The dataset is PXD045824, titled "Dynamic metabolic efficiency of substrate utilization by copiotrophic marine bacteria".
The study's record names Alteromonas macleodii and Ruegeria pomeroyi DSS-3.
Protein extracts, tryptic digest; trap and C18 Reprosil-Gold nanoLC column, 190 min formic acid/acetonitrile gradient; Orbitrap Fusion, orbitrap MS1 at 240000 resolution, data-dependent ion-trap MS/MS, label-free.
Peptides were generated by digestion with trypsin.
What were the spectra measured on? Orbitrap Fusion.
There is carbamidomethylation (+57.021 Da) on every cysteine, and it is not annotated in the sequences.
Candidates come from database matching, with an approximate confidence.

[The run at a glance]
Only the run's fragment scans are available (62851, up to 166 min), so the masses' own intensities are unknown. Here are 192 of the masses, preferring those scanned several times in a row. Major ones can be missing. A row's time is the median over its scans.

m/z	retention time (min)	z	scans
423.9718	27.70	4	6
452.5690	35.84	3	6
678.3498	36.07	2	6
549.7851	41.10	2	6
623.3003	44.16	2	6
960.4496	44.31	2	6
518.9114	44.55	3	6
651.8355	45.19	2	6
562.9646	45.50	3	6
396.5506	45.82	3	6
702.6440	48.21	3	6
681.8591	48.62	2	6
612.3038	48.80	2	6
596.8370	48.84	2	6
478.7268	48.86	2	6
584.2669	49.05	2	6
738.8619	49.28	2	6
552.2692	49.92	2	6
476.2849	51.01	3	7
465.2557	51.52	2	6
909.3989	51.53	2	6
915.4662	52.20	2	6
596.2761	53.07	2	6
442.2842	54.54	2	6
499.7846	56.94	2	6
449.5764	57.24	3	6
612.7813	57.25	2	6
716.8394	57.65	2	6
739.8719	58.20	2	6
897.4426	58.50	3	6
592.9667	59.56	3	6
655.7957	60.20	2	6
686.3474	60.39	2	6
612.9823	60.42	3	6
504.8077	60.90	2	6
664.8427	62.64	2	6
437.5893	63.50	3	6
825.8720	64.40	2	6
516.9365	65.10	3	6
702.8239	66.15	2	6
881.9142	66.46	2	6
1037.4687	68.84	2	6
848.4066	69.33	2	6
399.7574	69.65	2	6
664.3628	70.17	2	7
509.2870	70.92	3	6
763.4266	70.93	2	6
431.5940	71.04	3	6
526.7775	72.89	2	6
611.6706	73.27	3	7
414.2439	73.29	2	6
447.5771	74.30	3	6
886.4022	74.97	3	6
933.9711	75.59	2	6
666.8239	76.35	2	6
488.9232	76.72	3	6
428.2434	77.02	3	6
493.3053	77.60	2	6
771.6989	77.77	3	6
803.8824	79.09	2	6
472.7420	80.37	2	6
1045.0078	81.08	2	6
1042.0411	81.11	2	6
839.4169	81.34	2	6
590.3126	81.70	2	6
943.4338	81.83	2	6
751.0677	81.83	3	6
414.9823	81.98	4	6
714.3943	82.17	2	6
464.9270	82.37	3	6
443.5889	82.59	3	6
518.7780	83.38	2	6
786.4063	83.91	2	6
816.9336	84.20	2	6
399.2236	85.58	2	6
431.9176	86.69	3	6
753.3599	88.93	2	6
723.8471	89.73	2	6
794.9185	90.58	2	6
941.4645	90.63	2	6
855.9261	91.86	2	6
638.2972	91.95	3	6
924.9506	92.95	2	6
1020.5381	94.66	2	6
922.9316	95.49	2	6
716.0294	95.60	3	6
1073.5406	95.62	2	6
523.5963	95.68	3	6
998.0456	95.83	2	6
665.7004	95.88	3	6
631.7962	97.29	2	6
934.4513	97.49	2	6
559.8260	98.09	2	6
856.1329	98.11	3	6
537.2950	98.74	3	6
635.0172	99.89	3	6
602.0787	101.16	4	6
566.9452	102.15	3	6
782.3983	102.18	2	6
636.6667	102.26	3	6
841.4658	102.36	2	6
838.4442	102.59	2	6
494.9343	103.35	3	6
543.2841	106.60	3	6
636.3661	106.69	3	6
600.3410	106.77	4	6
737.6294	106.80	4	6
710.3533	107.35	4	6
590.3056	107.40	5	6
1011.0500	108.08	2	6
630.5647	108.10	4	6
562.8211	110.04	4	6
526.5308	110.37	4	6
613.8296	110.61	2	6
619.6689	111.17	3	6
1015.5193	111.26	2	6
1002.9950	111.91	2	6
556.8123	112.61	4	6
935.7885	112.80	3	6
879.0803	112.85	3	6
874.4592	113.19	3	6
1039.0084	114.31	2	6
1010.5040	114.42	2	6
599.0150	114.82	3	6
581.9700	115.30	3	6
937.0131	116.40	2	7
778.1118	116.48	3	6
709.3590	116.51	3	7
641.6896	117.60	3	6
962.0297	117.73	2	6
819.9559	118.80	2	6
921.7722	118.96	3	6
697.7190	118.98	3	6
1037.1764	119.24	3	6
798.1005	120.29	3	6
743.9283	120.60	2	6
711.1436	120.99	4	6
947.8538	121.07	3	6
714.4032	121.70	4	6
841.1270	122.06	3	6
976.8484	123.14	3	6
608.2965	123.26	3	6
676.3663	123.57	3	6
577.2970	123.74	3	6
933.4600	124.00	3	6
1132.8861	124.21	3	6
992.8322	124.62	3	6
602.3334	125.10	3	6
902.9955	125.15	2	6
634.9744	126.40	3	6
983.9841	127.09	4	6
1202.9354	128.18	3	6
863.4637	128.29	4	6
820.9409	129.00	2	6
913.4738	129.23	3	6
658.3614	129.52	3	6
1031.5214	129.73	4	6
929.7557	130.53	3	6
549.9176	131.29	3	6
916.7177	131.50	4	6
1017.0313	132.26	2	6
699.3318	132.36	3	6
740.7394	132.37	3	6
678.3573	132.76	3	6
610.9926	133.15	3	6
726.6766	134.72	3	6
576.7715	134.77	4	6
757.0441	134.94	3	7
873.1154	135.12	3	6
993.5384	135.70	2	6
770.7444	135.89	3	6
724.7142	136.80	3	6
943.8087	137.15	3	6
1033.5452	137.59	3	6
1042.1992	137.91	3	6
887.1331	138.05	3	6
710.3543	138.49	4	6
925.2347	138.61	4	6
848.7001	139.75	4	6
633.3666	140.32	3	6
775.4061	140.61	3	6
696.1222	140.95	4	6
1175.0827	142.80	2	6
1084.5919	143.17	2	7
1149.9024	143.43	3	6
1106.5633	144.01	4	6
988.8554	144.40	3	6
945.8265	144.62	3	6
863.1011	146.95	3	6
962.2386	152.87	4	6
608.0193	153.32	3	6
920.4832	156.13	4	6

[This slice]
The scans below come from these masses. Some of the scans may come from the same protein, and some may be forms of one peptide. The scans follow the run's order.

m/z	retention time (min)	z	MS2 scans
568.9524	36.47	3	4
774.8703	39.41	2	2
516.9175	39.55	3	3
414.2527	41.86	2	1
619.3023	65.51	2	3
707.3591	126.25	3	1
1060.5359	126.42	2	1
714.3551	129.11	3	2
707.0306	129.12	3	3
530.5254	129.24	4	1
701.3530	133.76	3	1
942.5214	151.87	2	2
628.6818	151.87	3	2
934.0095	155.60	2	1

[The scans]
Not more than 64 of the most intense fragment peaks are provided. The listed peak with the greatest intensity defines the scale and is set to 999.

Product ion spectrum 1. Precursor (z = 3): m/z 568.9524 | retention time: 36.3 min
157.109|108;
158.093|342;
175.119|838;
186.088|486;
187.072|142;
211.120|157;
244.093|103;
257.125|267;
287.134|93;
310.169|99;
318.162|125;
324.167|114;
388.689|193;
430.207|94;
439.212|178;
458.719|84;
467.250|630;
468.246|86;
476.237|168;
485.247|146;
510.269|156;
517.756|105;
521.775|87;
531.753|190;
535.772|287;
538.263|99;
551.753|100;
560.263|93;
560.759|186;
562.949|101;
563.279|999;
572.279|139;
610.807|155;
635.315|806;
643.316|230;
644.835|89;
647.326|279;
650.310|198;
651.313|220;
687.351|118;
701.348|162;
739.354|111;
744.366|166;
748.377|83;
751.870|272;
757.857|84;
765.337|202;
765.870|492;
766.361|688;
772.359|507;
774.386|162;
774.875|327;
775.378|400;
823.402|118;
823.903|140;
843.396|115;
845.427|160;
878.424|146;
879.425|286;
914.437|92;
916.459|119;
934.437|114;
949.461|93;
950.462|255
Fragment assignments:
ion	m/z
y1 +R	175.119
y4 +YAE	538.263
y5 +P	635.315
y5++	318.162
y8++ +AAR	467.250
y11++ +SAE	610.807
y13++ +QE	739.354
y14++ +A	774.875
b4	485.247
b5 +S	572.279
b6 +A	643.316
b7 +E	772.359
b8 +A	843.396
b9 +A	914.437
b10++ +R	535.772
b13++ +PYA	701.348
b14++ +E	765.870
y1-H2O	157.109
y1-NH3	158.093
y2-NH3	287.134
y6-NH3	774.386
y7-NH3	845.427
y8-NH3	916.459
y14-NH3++	766.361
b2-NH3	211.120
a7	744.366
p-H2O+++	562.949
p-NH3+++	563.279
y14++ isotope	775.378
Proposed sequence: RAQESAEAARPYAER
Conf.: 99%
Source protein: ATP synthase gamma chain (atpG, Q5LNP0)
Probable co-eluting peptide: NAALDGSETTR (2+, m/z 567.77): b2 186.088, b3 257.125, y6 650.310, y7 765.337, y8 878.424, y9 949.461

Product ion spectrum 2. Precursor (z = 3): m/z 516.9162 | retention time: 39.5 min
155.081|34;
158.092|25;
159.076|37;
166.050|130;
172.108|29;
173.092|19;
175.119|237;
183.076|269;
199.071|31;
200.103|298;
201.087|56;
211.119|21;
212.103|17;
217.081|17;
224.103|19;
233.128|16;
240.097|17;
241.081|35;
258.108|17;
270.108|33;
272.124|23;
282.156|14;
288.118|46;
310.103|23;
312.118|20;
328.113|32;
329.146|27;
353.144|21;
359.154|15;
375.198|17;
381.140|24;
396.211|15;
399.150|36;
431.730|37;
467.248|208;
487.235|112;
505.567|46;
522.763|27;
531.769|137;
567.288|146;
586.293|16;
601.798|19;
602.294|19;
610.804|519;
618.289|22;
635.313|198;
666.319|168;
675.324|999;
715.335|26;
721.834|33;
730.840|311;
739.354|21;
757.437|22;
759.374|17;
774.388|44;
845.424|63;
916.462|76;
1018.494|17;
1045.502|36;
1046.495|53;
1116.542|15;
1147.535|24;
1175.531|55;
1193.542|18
Against scan 1, this peptide measures about 156.11 Da lighter. Shared peaks include scan 1's y1, y5, y8++, y11++ and y13++. Moved by the same mass: that scan's b4 to 329.146 (b3 here).
Fragment assignments:
ion	m/z
y1 +R	175.119
y3 +AE	375.198
y5 +PY	635.313
y6++ +R	396.211
y7++ +A	431.730
y8++ +A	467.248
y9++ +E	531.769
y10++ +A	567.288
y11++ +S	610.804
y12++ +E	675.324
y13++ +Q	739.354
b2 +AQ	200.103
b3 +E	329.146
y1-NH3	158.092
y5-NH3	618.289
y6-NH3	774.388
y7-NH3	845.424
y8-NH3	916.462
y9-NH3	1045.502
y9-H2O++	522.763
y10-NH3	1116.542
y11-H2O++	601.798
y11-NH3++	602.294
y12-H2O++	666.319
y13-NH3++	730.840
b2-NH3	183.076
b3-NH3	312.118
b4-NH3	399.150
a2	172.108
int SA	159.076
int AE-CO	173.092
int ES-H2O	199.071
int AE	201.087
int ES	217.081
int QE-H2O	240.097
int QE	258.108
int ESA-H2O	270.108
int AEA	272.124
int ESA	288.118
int SAEA	359.154
Proposed sequence: AQESAEAARPYAER
Conf.: 99%
Source protein: ATP synthase gamma chain (atpG, Q5LNP0)

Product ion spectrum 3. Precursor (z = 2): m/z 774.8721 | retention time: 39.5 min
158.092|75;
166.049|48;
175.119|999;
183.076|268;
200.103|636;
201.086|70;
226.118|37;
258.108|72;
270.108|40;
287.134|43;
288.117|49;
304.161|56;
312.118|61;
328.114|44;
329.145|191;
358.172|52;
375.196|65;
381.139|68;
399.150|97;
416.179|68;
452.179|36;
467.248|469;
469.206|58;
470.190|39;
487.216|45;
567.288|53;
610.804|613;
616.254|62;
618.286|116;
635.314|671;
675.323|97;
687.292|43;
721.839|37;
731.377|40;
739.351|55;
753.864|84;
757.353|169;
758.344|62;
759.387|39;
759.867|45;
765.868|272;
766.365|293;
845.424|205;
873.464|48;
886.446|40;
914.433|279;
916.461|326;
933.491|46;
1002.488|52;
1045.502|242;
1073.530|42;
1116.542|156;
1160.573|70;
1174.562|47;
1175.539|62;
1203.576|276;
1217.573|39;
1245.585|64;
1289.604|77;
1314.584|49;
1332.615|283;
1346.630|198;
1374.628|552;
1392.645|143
Same neutral mass as scan 2, in a different charge state and at about the same time. The peaks in common include that scan's y1, y3, y5, y8++, y10++, y11++, y12++ and y13++.
Fragment assignments:
ion	m/z
y1 +R	175.119
y2 +E	304.161
y3 +A	375.196
y5 +PY	635.314
y8 +AAR	933.491
y8++	467.248
y10++ +AE	567.288
y11++ +S	610.804
y12++ +E	675.323
y13++ +Q	739.351
b2 +AQ	200.103
b3 +E	329.145
b4 +S	416.179
b5 +A	487.216
b6 +E	616.254
b7 +A	687.292
b9 +AR	914.433
b12 +PYA	1245.585
b13 +E	1374.628
y1-NH3	158.092
y2-NH3	287.134
y3-NH3	358.172
y5-NH3	618.286
y7-NH3	845.424
y8-NH3	916.461
y9-NH3	1045.502
y10-NH3	1116.542
y11-NH3	1203.576
y12-NH3	1332.615
b2-NH3	183.076
b3-NH3	312.118
b4-NH3	399.150
b5-H2O	469.206
b5-NH3	470.190
a13	1346.630
p-H2O++	765.868
p-NH3++	766.365
int AE	201.086
int QE	258.108
int ESA-H2O	270.108
int ESA	288.117
Proposed sequence: AQESAEAARPYAER
Conf.: 99%
Source protein: ATP synthase gamma chain (atpG, Q5LNP0)

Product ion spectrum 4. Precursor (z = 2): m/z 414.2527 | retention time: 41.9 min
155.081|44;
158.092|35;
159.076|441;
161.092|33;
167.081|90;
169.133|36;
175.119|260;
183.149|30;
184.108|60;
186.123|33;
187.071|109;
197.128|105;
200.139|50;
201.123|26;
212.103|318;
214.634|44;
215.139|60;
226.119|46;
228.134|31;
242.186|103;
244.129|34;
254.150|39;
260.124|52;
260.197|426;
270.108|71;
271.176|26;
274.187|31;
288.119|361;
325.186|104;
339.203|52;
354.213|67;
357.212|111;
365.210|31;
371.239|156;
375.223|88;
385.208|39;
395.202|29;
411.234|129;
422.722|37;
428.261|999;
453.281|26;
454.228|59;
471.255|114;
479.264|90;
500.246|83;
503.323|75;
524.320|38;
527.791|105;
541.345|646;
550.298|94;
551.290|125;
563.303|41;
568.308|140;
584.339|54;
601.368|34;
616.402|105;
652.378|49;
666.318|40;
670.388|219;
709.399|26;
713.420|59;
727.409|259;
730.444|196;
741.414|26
Fragment assignments:
ion	m/z
y2 +LK	260.197
y3 +D	375.223
y4 +K	503.323
y5 +L	616.402
y6 +N	730.444
b2 +PN	212.103
b3 +L	325.186
b4 +K	453.281
b5 +D	568.308
y2-H2O	242.186
y3-H2O	357.212
y6-NH3	713.420
b5-H2O	550.298
a2	184.108
int NLKD	471.255
Proposed sequence: PNLKDLK
Conf.: 99%
Source protein: ATP synthase gamma chain (atpG, Q5LNP0)
Probable co-eluting peptide: TGEIGPVR (2+, m/z 414.73): b2 159.076, y1 175.119, y2 274.187, b3 288.119, y3 371.239, y4 428.261, y5 541.345, y6 670.388, y7 727.409

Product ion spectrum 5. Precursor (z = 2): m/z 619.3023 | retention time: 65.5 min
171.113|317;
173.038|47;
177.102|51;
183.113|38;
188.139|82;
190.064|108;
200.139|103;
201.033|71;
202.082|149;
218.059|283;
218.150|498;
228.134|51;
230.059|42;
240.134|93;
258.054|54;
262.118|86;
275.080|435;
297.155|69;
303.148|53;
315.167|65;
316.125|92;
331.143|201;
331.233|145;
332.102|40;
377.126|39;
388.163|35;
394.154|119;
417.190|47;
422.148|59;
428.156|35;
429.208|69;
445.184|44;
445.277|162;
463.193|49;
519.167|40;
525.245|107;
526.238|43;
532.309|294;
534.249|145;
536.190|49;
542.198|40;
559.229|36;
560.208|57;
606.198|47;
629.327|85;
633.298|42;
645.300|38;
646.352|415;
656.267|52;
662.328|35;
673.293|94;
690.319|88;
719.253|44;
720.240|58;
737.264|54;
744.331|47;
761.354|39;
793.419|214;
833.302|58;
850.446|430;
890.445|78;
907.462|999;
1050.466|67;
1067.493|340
Fragment assignments:
ion	m/z
y2 +AK	218.150
y3 +I	331.233
y4 +N	445.277
y5 +S	532.309
y6 +N	646.352
y7 +F	793.419
y8 +G	850.446
y9 +G	907.462
y10 +C	1067.493
y10++	534.249
b2 +GL	171.113
b3 +C	331.143
b4 +G	388.163
b5 +G	445.184
y2-H2O	200.139
y6-NH3	629.327
y6-NH3++	315.167
y10-NH3	1050.466
y10-H2O++	525.245
a3	303.148
a5	417.190
int CG-CO	190.064
int NS	202.082
int CG	218.059
int NI	228.134
int FN	262.118
int CGG	275.080
int NSN	316.125
int CGGF	422.148
int NSNI	429.208
int FNSN	463.193
Proposed sequence: GLCGGFNSNIAK
Conf.: 99%
Source protein: ATP synthase gamma chain (atpG, Q5LNP0)

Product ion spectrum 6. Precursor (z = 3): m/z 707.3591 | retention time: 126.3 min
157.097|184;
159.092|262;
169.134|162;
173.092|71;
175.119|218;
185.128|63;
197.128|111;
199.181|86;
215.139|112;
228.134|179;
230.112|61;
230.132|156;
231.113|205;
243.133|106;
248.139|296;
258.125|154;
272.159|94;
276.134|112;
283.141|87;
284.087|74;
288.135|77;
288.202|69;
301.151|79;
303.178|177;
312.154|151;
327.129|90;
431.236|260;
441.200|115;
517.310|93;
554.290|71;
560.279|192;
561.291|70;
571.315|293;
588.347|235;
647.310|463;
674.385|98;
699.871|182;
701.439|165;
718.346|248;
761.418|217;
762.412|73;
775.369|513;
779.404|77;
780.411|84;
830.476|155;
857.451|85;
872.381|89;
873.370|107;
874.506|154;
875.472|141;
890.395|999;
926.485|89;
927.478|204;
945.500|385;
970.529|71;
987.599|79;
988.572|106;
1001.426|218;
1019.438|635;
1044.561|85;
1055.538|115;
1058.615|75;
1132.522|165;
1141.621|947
Fragment assignments:
ion	m/z
y1 +R	175.119
y3 +GA	303.178
y4 +Q	431.236
y5 +E	560.279
y6 +S	647.310
y7 +A	718.346
y8 +G	775.369
y9 +N[Deamidated]	890.395
y10 +E	1019.438
y11 +L	1132.522
b2 +GV	157.097
b3 +A	228.134
y9-H2O	872.381
y9-NH3	873.370
y10-H2O	1001.426
b9-H2O	857.451
b10-H2O	970.529
int AT	173.092
int AL	185.128
int LE-CO	215.139
int TQ	230.112
int LE	243.133
int VAT	272.159
int ATQ-H2O	283.141
int ATQ	301.151
Proposed sequence: GVATQIFSALLEN[Deamidated]GASEQGAR
Conf.: 99%
Source protein: ATP synthase gamma chain (atpG, Q5LNP0)

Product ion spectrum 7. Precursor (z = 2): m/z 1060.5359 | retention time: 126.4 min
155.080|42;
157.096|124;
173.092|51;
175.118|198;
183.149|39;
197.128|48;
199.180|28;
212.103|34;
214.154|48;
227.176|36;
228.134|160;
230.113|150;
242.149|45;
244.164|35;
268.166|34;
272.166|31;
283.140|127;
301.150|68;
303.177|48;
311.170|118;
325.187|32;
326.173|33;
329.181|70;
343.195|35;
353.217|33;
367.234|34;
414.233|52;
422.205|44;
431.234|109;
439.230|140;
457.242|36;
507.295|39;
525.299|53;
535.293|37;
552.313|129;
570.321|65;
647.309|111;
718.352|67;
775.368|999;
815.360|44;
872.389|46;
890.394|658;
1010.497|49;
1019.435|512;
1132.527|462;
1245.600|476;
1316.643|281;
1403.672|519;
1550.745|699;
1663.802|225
The same neutral mass as scan 6, at another charge and at about the same time. Recurring here: scan 6's y3, y4, y6, y7, y8, y9, y10 and y11.
Fragment assignments:
ion	m/z
y1 +R	175.118
y3 +GA	303.177
y4 +Q	431.234
y6 +SE	647.309
y7 +A	718.352
y8 +G	775.368
y9 +N[Deamidated]	890.394
y10 +E	1019.435
y11 +L	1132.527
y12 +L	1245.600
y13 +A	1316.643
y14 +S	1403.672
y15 +F	1550.745
b2 +GV	157.096
b3 +A	228.134
b4 +T	329.181
b5 +Q	457.242
b6 +I	570.321
y9-H2O	872.389
b4-H2O	311.170
b5-H2O	439.230
b6-H2O	552.313
int AT-H2O	155.080
int AT	173.092
int LL-CO	199.180
int TQ-H2O	212.103
int QI-CO	214.154
int LL	227.176
int TQ	230.113
int QI	242.149
int ATQ-H2O	283.140
int ATQ	301.150
int TQI-H2O	325.187
int TQI	343.195
int ATQI	414.233
Proposed sequence: GVATQIFSALLEN[Deamidated]GASEQGAR
Conf.: 99%
Source protein: ATP synthase gamma chain (atpG, Q5LNP0)

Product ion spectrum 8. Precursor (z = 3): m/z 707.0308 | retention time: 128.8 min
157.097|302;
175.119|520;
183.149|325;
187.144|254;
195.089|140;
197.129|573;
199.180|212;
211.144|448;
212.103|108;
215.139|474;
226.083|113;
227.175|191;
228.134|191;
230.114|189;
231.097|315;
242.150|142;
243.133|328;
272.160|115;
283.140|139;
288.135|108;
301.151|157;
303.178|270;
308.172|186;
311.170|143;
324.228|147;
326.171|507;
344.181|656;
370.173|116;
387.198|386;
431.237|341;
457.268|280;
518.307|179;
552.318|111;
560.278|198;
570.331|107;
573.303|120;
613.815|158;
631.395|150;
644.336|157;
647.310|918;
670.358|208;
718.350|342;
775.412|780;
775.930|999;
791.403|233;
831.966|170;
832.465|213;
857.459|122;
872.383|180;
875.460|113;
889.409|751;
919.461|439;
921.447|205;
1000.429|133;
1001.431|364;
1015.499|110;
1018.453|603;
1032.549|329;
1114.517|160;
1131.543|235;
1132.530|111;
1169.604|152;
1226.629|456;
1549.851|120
Against scan 6, this peptide measures about 0.98 Da lighter. Recurring here: scan 6's b2, b3, y1, y3, y4, y5, y6 and y7. Shifted by that mass: that scan's y9 to 889.409, y10 to 1018.453, y11 to 1131.543.
Fragment assignments:
ion	m/z
y1 +R	175.119
y3 +GA	303.178
y4 +Q	431.237
y5 +E	560.278
y6 +S	647.310
y7 +A	718.350
y9 +NG	889.409
y10 +E	1018.453
y11 +L	1131.543
b2 +GV	157.097
b3 +A	228.134
b6 +TQI	570.331
b9 +FSA	875.460
y9-NH3	872.383
y10-NH3	1001.431
y11-NH3	1114.517
y12-H2O++	613.815
b4-H2O	311.170
b6-H2O	552.318
b9-H2O	857.459
int VAT	272.160
int ATQ-H2O	283.140
int ATQ	301.151
Proposed sequence: GVATQIFSALLENGASEQGAR
Conf.: 99%
Source protein: ATP synthase gamma chain (atpG, Q5LNP0)
Probable co-eluting peptide: LTELLPLIGHIQFASVPDR (3+, m/z 707.07): b2 215.139, b3 344.181, y3 387.198, b4 457.268, y5 573.303, y6 644.336, y7 791.403, y8 919.461, y9 1032.549, y10 1169.604, y11 1226.629, y14 1549.851

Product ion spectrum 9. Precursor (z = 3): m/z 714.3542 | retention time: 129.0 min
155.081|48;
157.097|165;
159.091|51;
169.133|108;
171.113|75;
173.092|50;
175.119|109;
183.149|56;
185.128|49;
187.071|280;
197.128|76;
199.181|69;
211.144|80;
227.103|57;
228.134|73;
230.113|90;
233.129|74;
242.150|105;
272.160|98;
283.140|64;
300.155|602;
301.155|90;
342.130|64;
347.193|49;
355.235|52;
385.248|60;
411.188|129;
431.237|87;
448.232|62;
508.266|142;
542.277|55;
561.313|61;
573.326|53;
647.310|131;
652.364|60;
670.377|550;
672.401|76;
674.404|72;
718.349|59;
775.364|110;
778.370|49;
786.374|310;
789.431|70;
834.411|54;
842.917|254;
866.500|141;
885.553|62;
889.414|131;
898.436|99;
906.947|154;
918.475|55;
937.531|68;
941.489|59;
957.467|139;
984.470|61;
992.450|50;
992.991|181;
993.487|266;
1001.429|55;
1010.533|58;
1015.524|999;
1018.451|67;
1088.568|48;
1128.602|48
Fragment assignments: none
Proposed sequence: not identified

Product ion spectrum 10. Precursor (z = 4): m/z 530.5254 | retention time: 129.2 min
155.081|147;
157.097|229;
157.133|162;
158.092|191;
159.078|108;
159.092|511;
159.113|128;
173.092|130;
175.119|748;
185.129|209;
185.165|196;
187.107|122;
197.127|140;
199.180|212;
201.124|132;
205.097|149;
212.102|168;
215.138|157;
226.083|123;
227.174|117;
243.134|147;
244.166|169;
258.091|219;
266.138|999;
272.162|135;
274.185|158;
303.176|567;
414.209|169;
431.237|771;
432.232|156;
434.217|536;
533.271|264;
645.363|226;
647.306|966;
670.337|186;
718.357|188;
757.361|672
Same neutral mass as scan 8, at another charge and at about the same time. Shared peaks include scan 8's b2, y1, y3, y4, y6 and y7.
Fragment assignments:
ion	m/z
y1 +R	175.119
y3 +GA	303.176
y4 +Q	431.237
y6 +SE	647.306
y7 +A	718.357
b2 +GV	157.097
y1-NH3	158.092
y4-NH3	414.209
y8-H2O	757.361
int AT-H2O	155.081
int AL-CO	157.133
int SA	159.078
int AT	173.092
int AL	185.129
int LL-CO	199.180
int LE-CO	215.138
int LL	227.174
int LE	243.134
int VAT	272.162
Proposed sequence: GVATQIFSALLENGASEQGAR
Conf.: 90%
Source protein: ATP synthase gamma chain (atpG, Q5LNP0)

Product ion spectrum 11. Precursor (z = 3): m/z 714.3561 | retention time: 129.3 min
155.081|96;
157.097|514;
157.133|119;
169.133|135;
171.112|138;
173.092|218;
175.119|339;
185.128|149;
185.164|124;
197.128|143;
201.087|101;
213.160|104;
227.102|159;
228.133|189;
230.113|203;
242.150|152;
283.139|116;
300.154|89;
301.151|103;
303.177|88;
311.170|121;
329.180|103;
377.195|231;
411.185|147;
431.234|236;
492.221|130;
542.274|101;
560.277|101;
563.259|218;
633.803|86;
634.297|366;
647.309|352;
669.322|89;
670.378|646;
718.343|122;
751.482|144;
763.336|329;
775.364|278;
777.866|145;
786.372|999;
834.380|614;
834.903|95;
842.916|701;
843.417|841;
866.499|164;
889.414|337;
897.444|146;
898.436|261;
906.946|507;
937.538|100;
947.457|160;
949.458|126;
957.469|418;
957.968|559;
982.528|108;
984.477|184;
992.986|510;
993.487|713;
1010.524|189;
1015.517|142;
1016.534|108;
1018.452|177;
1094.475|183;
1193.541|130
Fragment assignments: none
Proposed sequence: no peptide assigned

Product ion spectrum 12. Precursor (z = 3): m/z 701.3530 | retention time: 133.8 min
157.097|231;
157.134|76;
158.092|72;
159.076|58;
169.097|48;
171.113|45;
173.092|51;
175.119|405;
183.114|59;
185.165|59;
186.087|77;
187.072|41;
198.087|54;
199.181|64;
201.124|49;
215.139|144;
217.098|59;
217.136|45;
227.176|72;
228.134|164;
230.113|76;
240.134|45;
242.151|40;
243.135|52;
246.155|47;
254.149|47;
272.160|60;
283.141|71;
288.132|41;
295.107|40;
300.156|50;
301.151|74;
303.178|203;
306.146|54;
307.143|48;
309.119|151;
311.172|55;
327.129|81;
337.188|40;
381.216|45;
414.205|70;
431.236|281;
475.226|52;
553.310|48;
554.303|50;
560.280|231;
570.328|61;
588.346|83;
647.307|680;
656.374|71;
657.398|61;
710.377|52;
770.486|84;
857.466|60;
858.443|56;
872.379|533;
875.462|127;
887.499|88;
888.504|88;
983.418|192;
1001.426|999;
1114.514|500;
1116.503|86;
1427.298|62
Compared with scan 8, this peptide measures about 17.03 Da lighter. Recurring here: scan 8's b3, b6, b9, y1, y3, y4, y5 and y6. Shifted by that mass: scan 8's y9 to 872.379, y10 to 1001.426, y11 to 1114.514.
Fragment assignments:
ion	m/z
y1 +R	175.119
y2 +A	246.155
y3 +G	303.178
y4 +Q	431.236
y5 +E	560.280
y6 +S	647.307
y9 +N[Ammonia-loss]GA	872.379
y10 +E	1001.426
y11 +L	1114.514
b2 +GV	157.097
b3 +A	228.134
b6 +TQI	570.328
b9 +FSA	875.462
y1-NH3	158.092
y4-NH3	414.205
y10-H2O	983.418
b4-H2O	311.172
b9-NH3	858.443
int SA	159.076
int VA	171.113
int AT	173.092
int QG	186.087
int LL-CO	199.181
int LE-CO	215.139
int LL	227.176
int TQ	230.113
int QI	242.151
int LE	243.135
int VAT-H2O	254.149
int VAT	272.160
int ATQ-H2O	283.141
int FSA-H2O	288.132
int ATQ	301.151
int FSA	306.146
Proposed sequence: GVATQIFSALLEN[Ammonia-loss]GASEQGAR
Conf.: 70%
Source protein: ATP synthase gamma chain (atpG, Q5LNP0), if the peptide is right

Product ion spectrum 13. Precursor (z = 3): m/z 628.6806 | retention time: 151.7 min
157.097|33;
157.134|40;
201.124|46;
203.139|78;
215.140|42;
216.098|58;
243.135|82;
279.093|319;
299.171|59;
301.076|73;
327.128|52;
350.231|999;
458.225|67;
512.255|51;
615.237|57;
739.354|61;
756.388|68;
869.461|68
Fragment assignments:
ion	m/z
y2 +AL	203.139
b3 +QAV	299.171
b7	756.388
b8 +L	869.461
b7-NH3	739.354
Proposed sequence: QAVITNELIEIISGAEAL
Conf.: 60%
Source protein: ATP synthase gamma chain (atpG, Q5LNP0), if the peptide is right

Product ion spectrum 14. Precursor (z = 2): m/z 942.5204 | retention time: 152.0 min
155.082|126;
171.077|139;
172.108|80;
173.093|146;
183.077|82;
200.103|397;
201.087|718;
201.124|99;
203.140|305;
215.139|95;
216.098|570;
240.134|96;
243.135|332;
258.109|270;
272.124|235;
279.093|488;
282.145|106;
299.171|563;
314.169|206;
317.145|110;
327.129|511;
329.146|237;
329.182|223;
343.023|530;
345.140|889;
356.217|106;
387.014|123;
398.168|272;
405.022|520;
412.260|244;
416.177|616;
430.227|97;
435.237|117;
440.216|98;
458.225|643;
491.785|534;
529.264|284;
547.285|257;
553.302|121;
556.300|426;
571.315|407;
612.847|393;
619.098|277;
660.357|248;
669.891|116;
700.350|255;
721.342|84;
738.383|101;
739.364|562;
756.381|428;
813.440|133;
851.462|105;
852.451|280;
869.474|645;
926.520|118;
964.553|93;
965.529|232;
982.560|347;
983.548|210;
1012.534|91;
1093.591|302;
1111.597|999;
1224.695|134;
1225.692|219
Fragment assignments:
ion	m/z
y2 +AL	203.140
y7	660.357
b2 +QA	200.103
b3 +V	299.171
b4 +I	412.260
b7 +TNE	756.381
b8 +L	869.474
b9 +I	982.560
b10 +E	1111.597
b11 +I	1224.695
y3-H2O	314.169
y6-H2O	529.264
b2-NH3	183.077
b3-NH3	282.145
b7-H2O	738.383
b7-NH3	739.364
b8-H2O	851.462
b8-NH3	852.451
b9-H2O	964.553
b9-NH3	965.529
b10-H2O	1093.591
a2	172.108
int SGA	216.098
int GAE	258.109
int AEA	272.124
int TNE-H2O	327.129
int GAEA	329.146
int ITN	329.182
int TNE	345.140
int ELI	356.217
int ITNE	458.225
Proposed sequence: QAVITNELIEIISGAEAL
Conf.: 99%
Source protein: ATP synthase gamma chain (atpG, Q5LNP0)

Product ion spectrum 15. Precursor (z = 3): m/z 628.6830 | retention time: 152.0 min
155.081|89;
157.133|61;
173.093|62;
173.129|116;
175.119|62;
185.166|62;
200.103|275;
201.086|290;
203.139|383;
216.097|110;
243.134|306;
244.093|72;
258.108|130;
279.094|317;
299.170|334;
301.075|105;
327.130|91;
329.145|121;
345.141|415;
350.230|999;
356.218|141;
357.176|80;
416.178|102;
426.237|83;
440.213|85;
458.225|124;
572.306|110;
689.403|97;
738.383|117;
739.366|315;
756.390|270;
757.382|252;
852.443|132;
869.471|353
The same neutral mass as scan 14, at another charge and at about the same time. The peaks in common include scan 14's b2, b3, b7, b8 and y2.
Fragment assignments:
ion	m/z
y2 +AL	203.139
b2 +QA	200.103
b3 +V	299.170
b7	756.390
b8 +L	869.471
b7-H2O	738.383
b7-NH3	739.366
b8-NH3	852.443
int SGA	216.097
int GAE	258.108
int TNE-H2O	327.130
int GAEA	329.145
int TNE	345.141
int ELI	356.218
int NEL	357.176
int ITNE	458.225
Proposed sequence: QAVITNELIEIISGAEAL
Conf.: 90%
Source protein: ATP synthase gamma chain (atpG, Q5LNP0)

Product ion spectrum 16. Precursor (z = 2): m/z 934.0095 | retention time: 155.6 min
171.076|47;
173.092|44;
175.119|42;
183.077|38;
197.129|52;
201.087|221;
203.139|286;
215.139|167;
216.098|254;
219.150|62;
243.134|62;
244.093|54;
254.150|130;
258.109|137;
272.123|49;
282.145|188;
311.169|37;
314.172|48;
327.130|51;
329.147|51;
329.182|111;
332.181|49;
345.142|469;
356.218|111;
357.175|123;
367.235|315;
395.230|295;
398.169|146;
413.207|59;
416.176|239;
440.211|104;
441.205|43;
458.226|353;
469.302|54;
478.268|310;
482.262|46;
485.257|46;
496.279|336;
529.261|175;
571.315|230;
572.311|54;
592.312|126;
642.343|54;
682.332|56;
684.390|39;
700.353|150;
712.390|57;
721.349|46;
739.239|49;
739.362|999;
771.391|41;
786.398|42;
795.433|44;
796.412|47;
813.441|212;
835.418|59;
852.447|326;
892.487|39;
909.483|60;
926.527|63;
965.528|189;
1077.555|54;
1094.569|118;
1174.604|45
Against scan 14, the neutral mass is about 17.02 Da lighter. Shared peaks include scan 14's y2. Shifted by that mass: scan 14's b2 to 183.077, b3 to 282.145, b4 to 395.230, b7 to 739.362, b8 to 852.447.
Fragment assignments:
ion	m/z
y2 +AL	203.139
y3 +E	332.181
b2 +[Gln->pyro-Glu]-QA	183.077
b3 +V	282.145
b4 +I	395.230
b5 +T	496.279
b7 +NE	739.362
b8 +L	852.447
b9 +I	965.528
b10 +E	1094.569
y3-H2O	314.172
y6-H2O	529.261
y7-H2O	642.343
b5-H2O	478.268
b6-H2O	592.312
b7-H2O	721.349
b8-NH3	835.418
b10-NH3	1077.555
a3	254.150
a4	367.235
int AE-CO	173.092
int IT-H2O	197.129
int AE	201.087
int IT	215.139
int TN	216.098
int EL	243.134
int NE	244.093
int GAE	258.109
int AEA	272.123
int ITN-H2O	311.169
int TNE-H2O	327.130
int GAEA	329.147
int ITN	329.182
int TNE	345.142
int ELI	356.218
int NEL	357.175
int ITNE	458.226
int LIEI	469.302
int ELIE	485.257
Proposed sequence: [Gln->pyro-Glu]-QAVITNELIEIISGAEAL
Conf.: 99%
Source protein: ATP synthase gamma chain (atpG, Q5LNP0)

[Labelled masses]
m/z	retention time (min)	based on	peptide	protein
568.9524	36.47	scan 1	RAQESAEAARPYAER	atpG
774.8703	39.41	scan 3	AQESAEAARPYAER	atpG
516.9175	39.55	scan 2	AQESAEAARPYAER	atpG
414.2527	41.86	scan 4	PNLKDLK	atpG
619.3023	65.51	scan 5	GLCGGFNSNIAK	atpG
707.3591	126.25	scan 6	GVATQIFSALLEN[Deamidated]GASEQGAR	atpG
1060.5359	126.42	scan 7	GVATQIFSALLEN[Deamidated]GASEQGAR	atpG
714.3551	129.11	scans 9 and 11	not assigned	-
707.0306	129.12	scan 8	GVATQIFSALLENGASEQGAR	atpG
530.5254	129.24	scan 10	GVATQIFSALLENGASEQGAR	atpG
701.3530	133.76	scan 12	GVATQIFSALLEN[Ammonia-loss]GASEQGAR (uncertain)	atpG, if the peptide is right
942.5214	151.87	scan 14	QAVITNELIEIISGAEAL	atpG
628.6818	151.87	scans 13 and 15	QAVITNELIEIISGAEAL	atpG
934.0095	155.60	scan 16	[Gln->pyro-Glu]-QAVITNELIEIISGAEAL	atpG

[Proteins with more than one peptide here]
- Scans 1, 2, 3, 4, 5, 6, 7, 8, 10, 14, 15 and 16: 6 peptides of ATP synthase gamma chain (atpG, Q5LNP0). These scans cover residues 2-8, 34-48, 89-100, 227-247 and 274-291 of its 291 residues. Scans 12 and 13 may belong here too.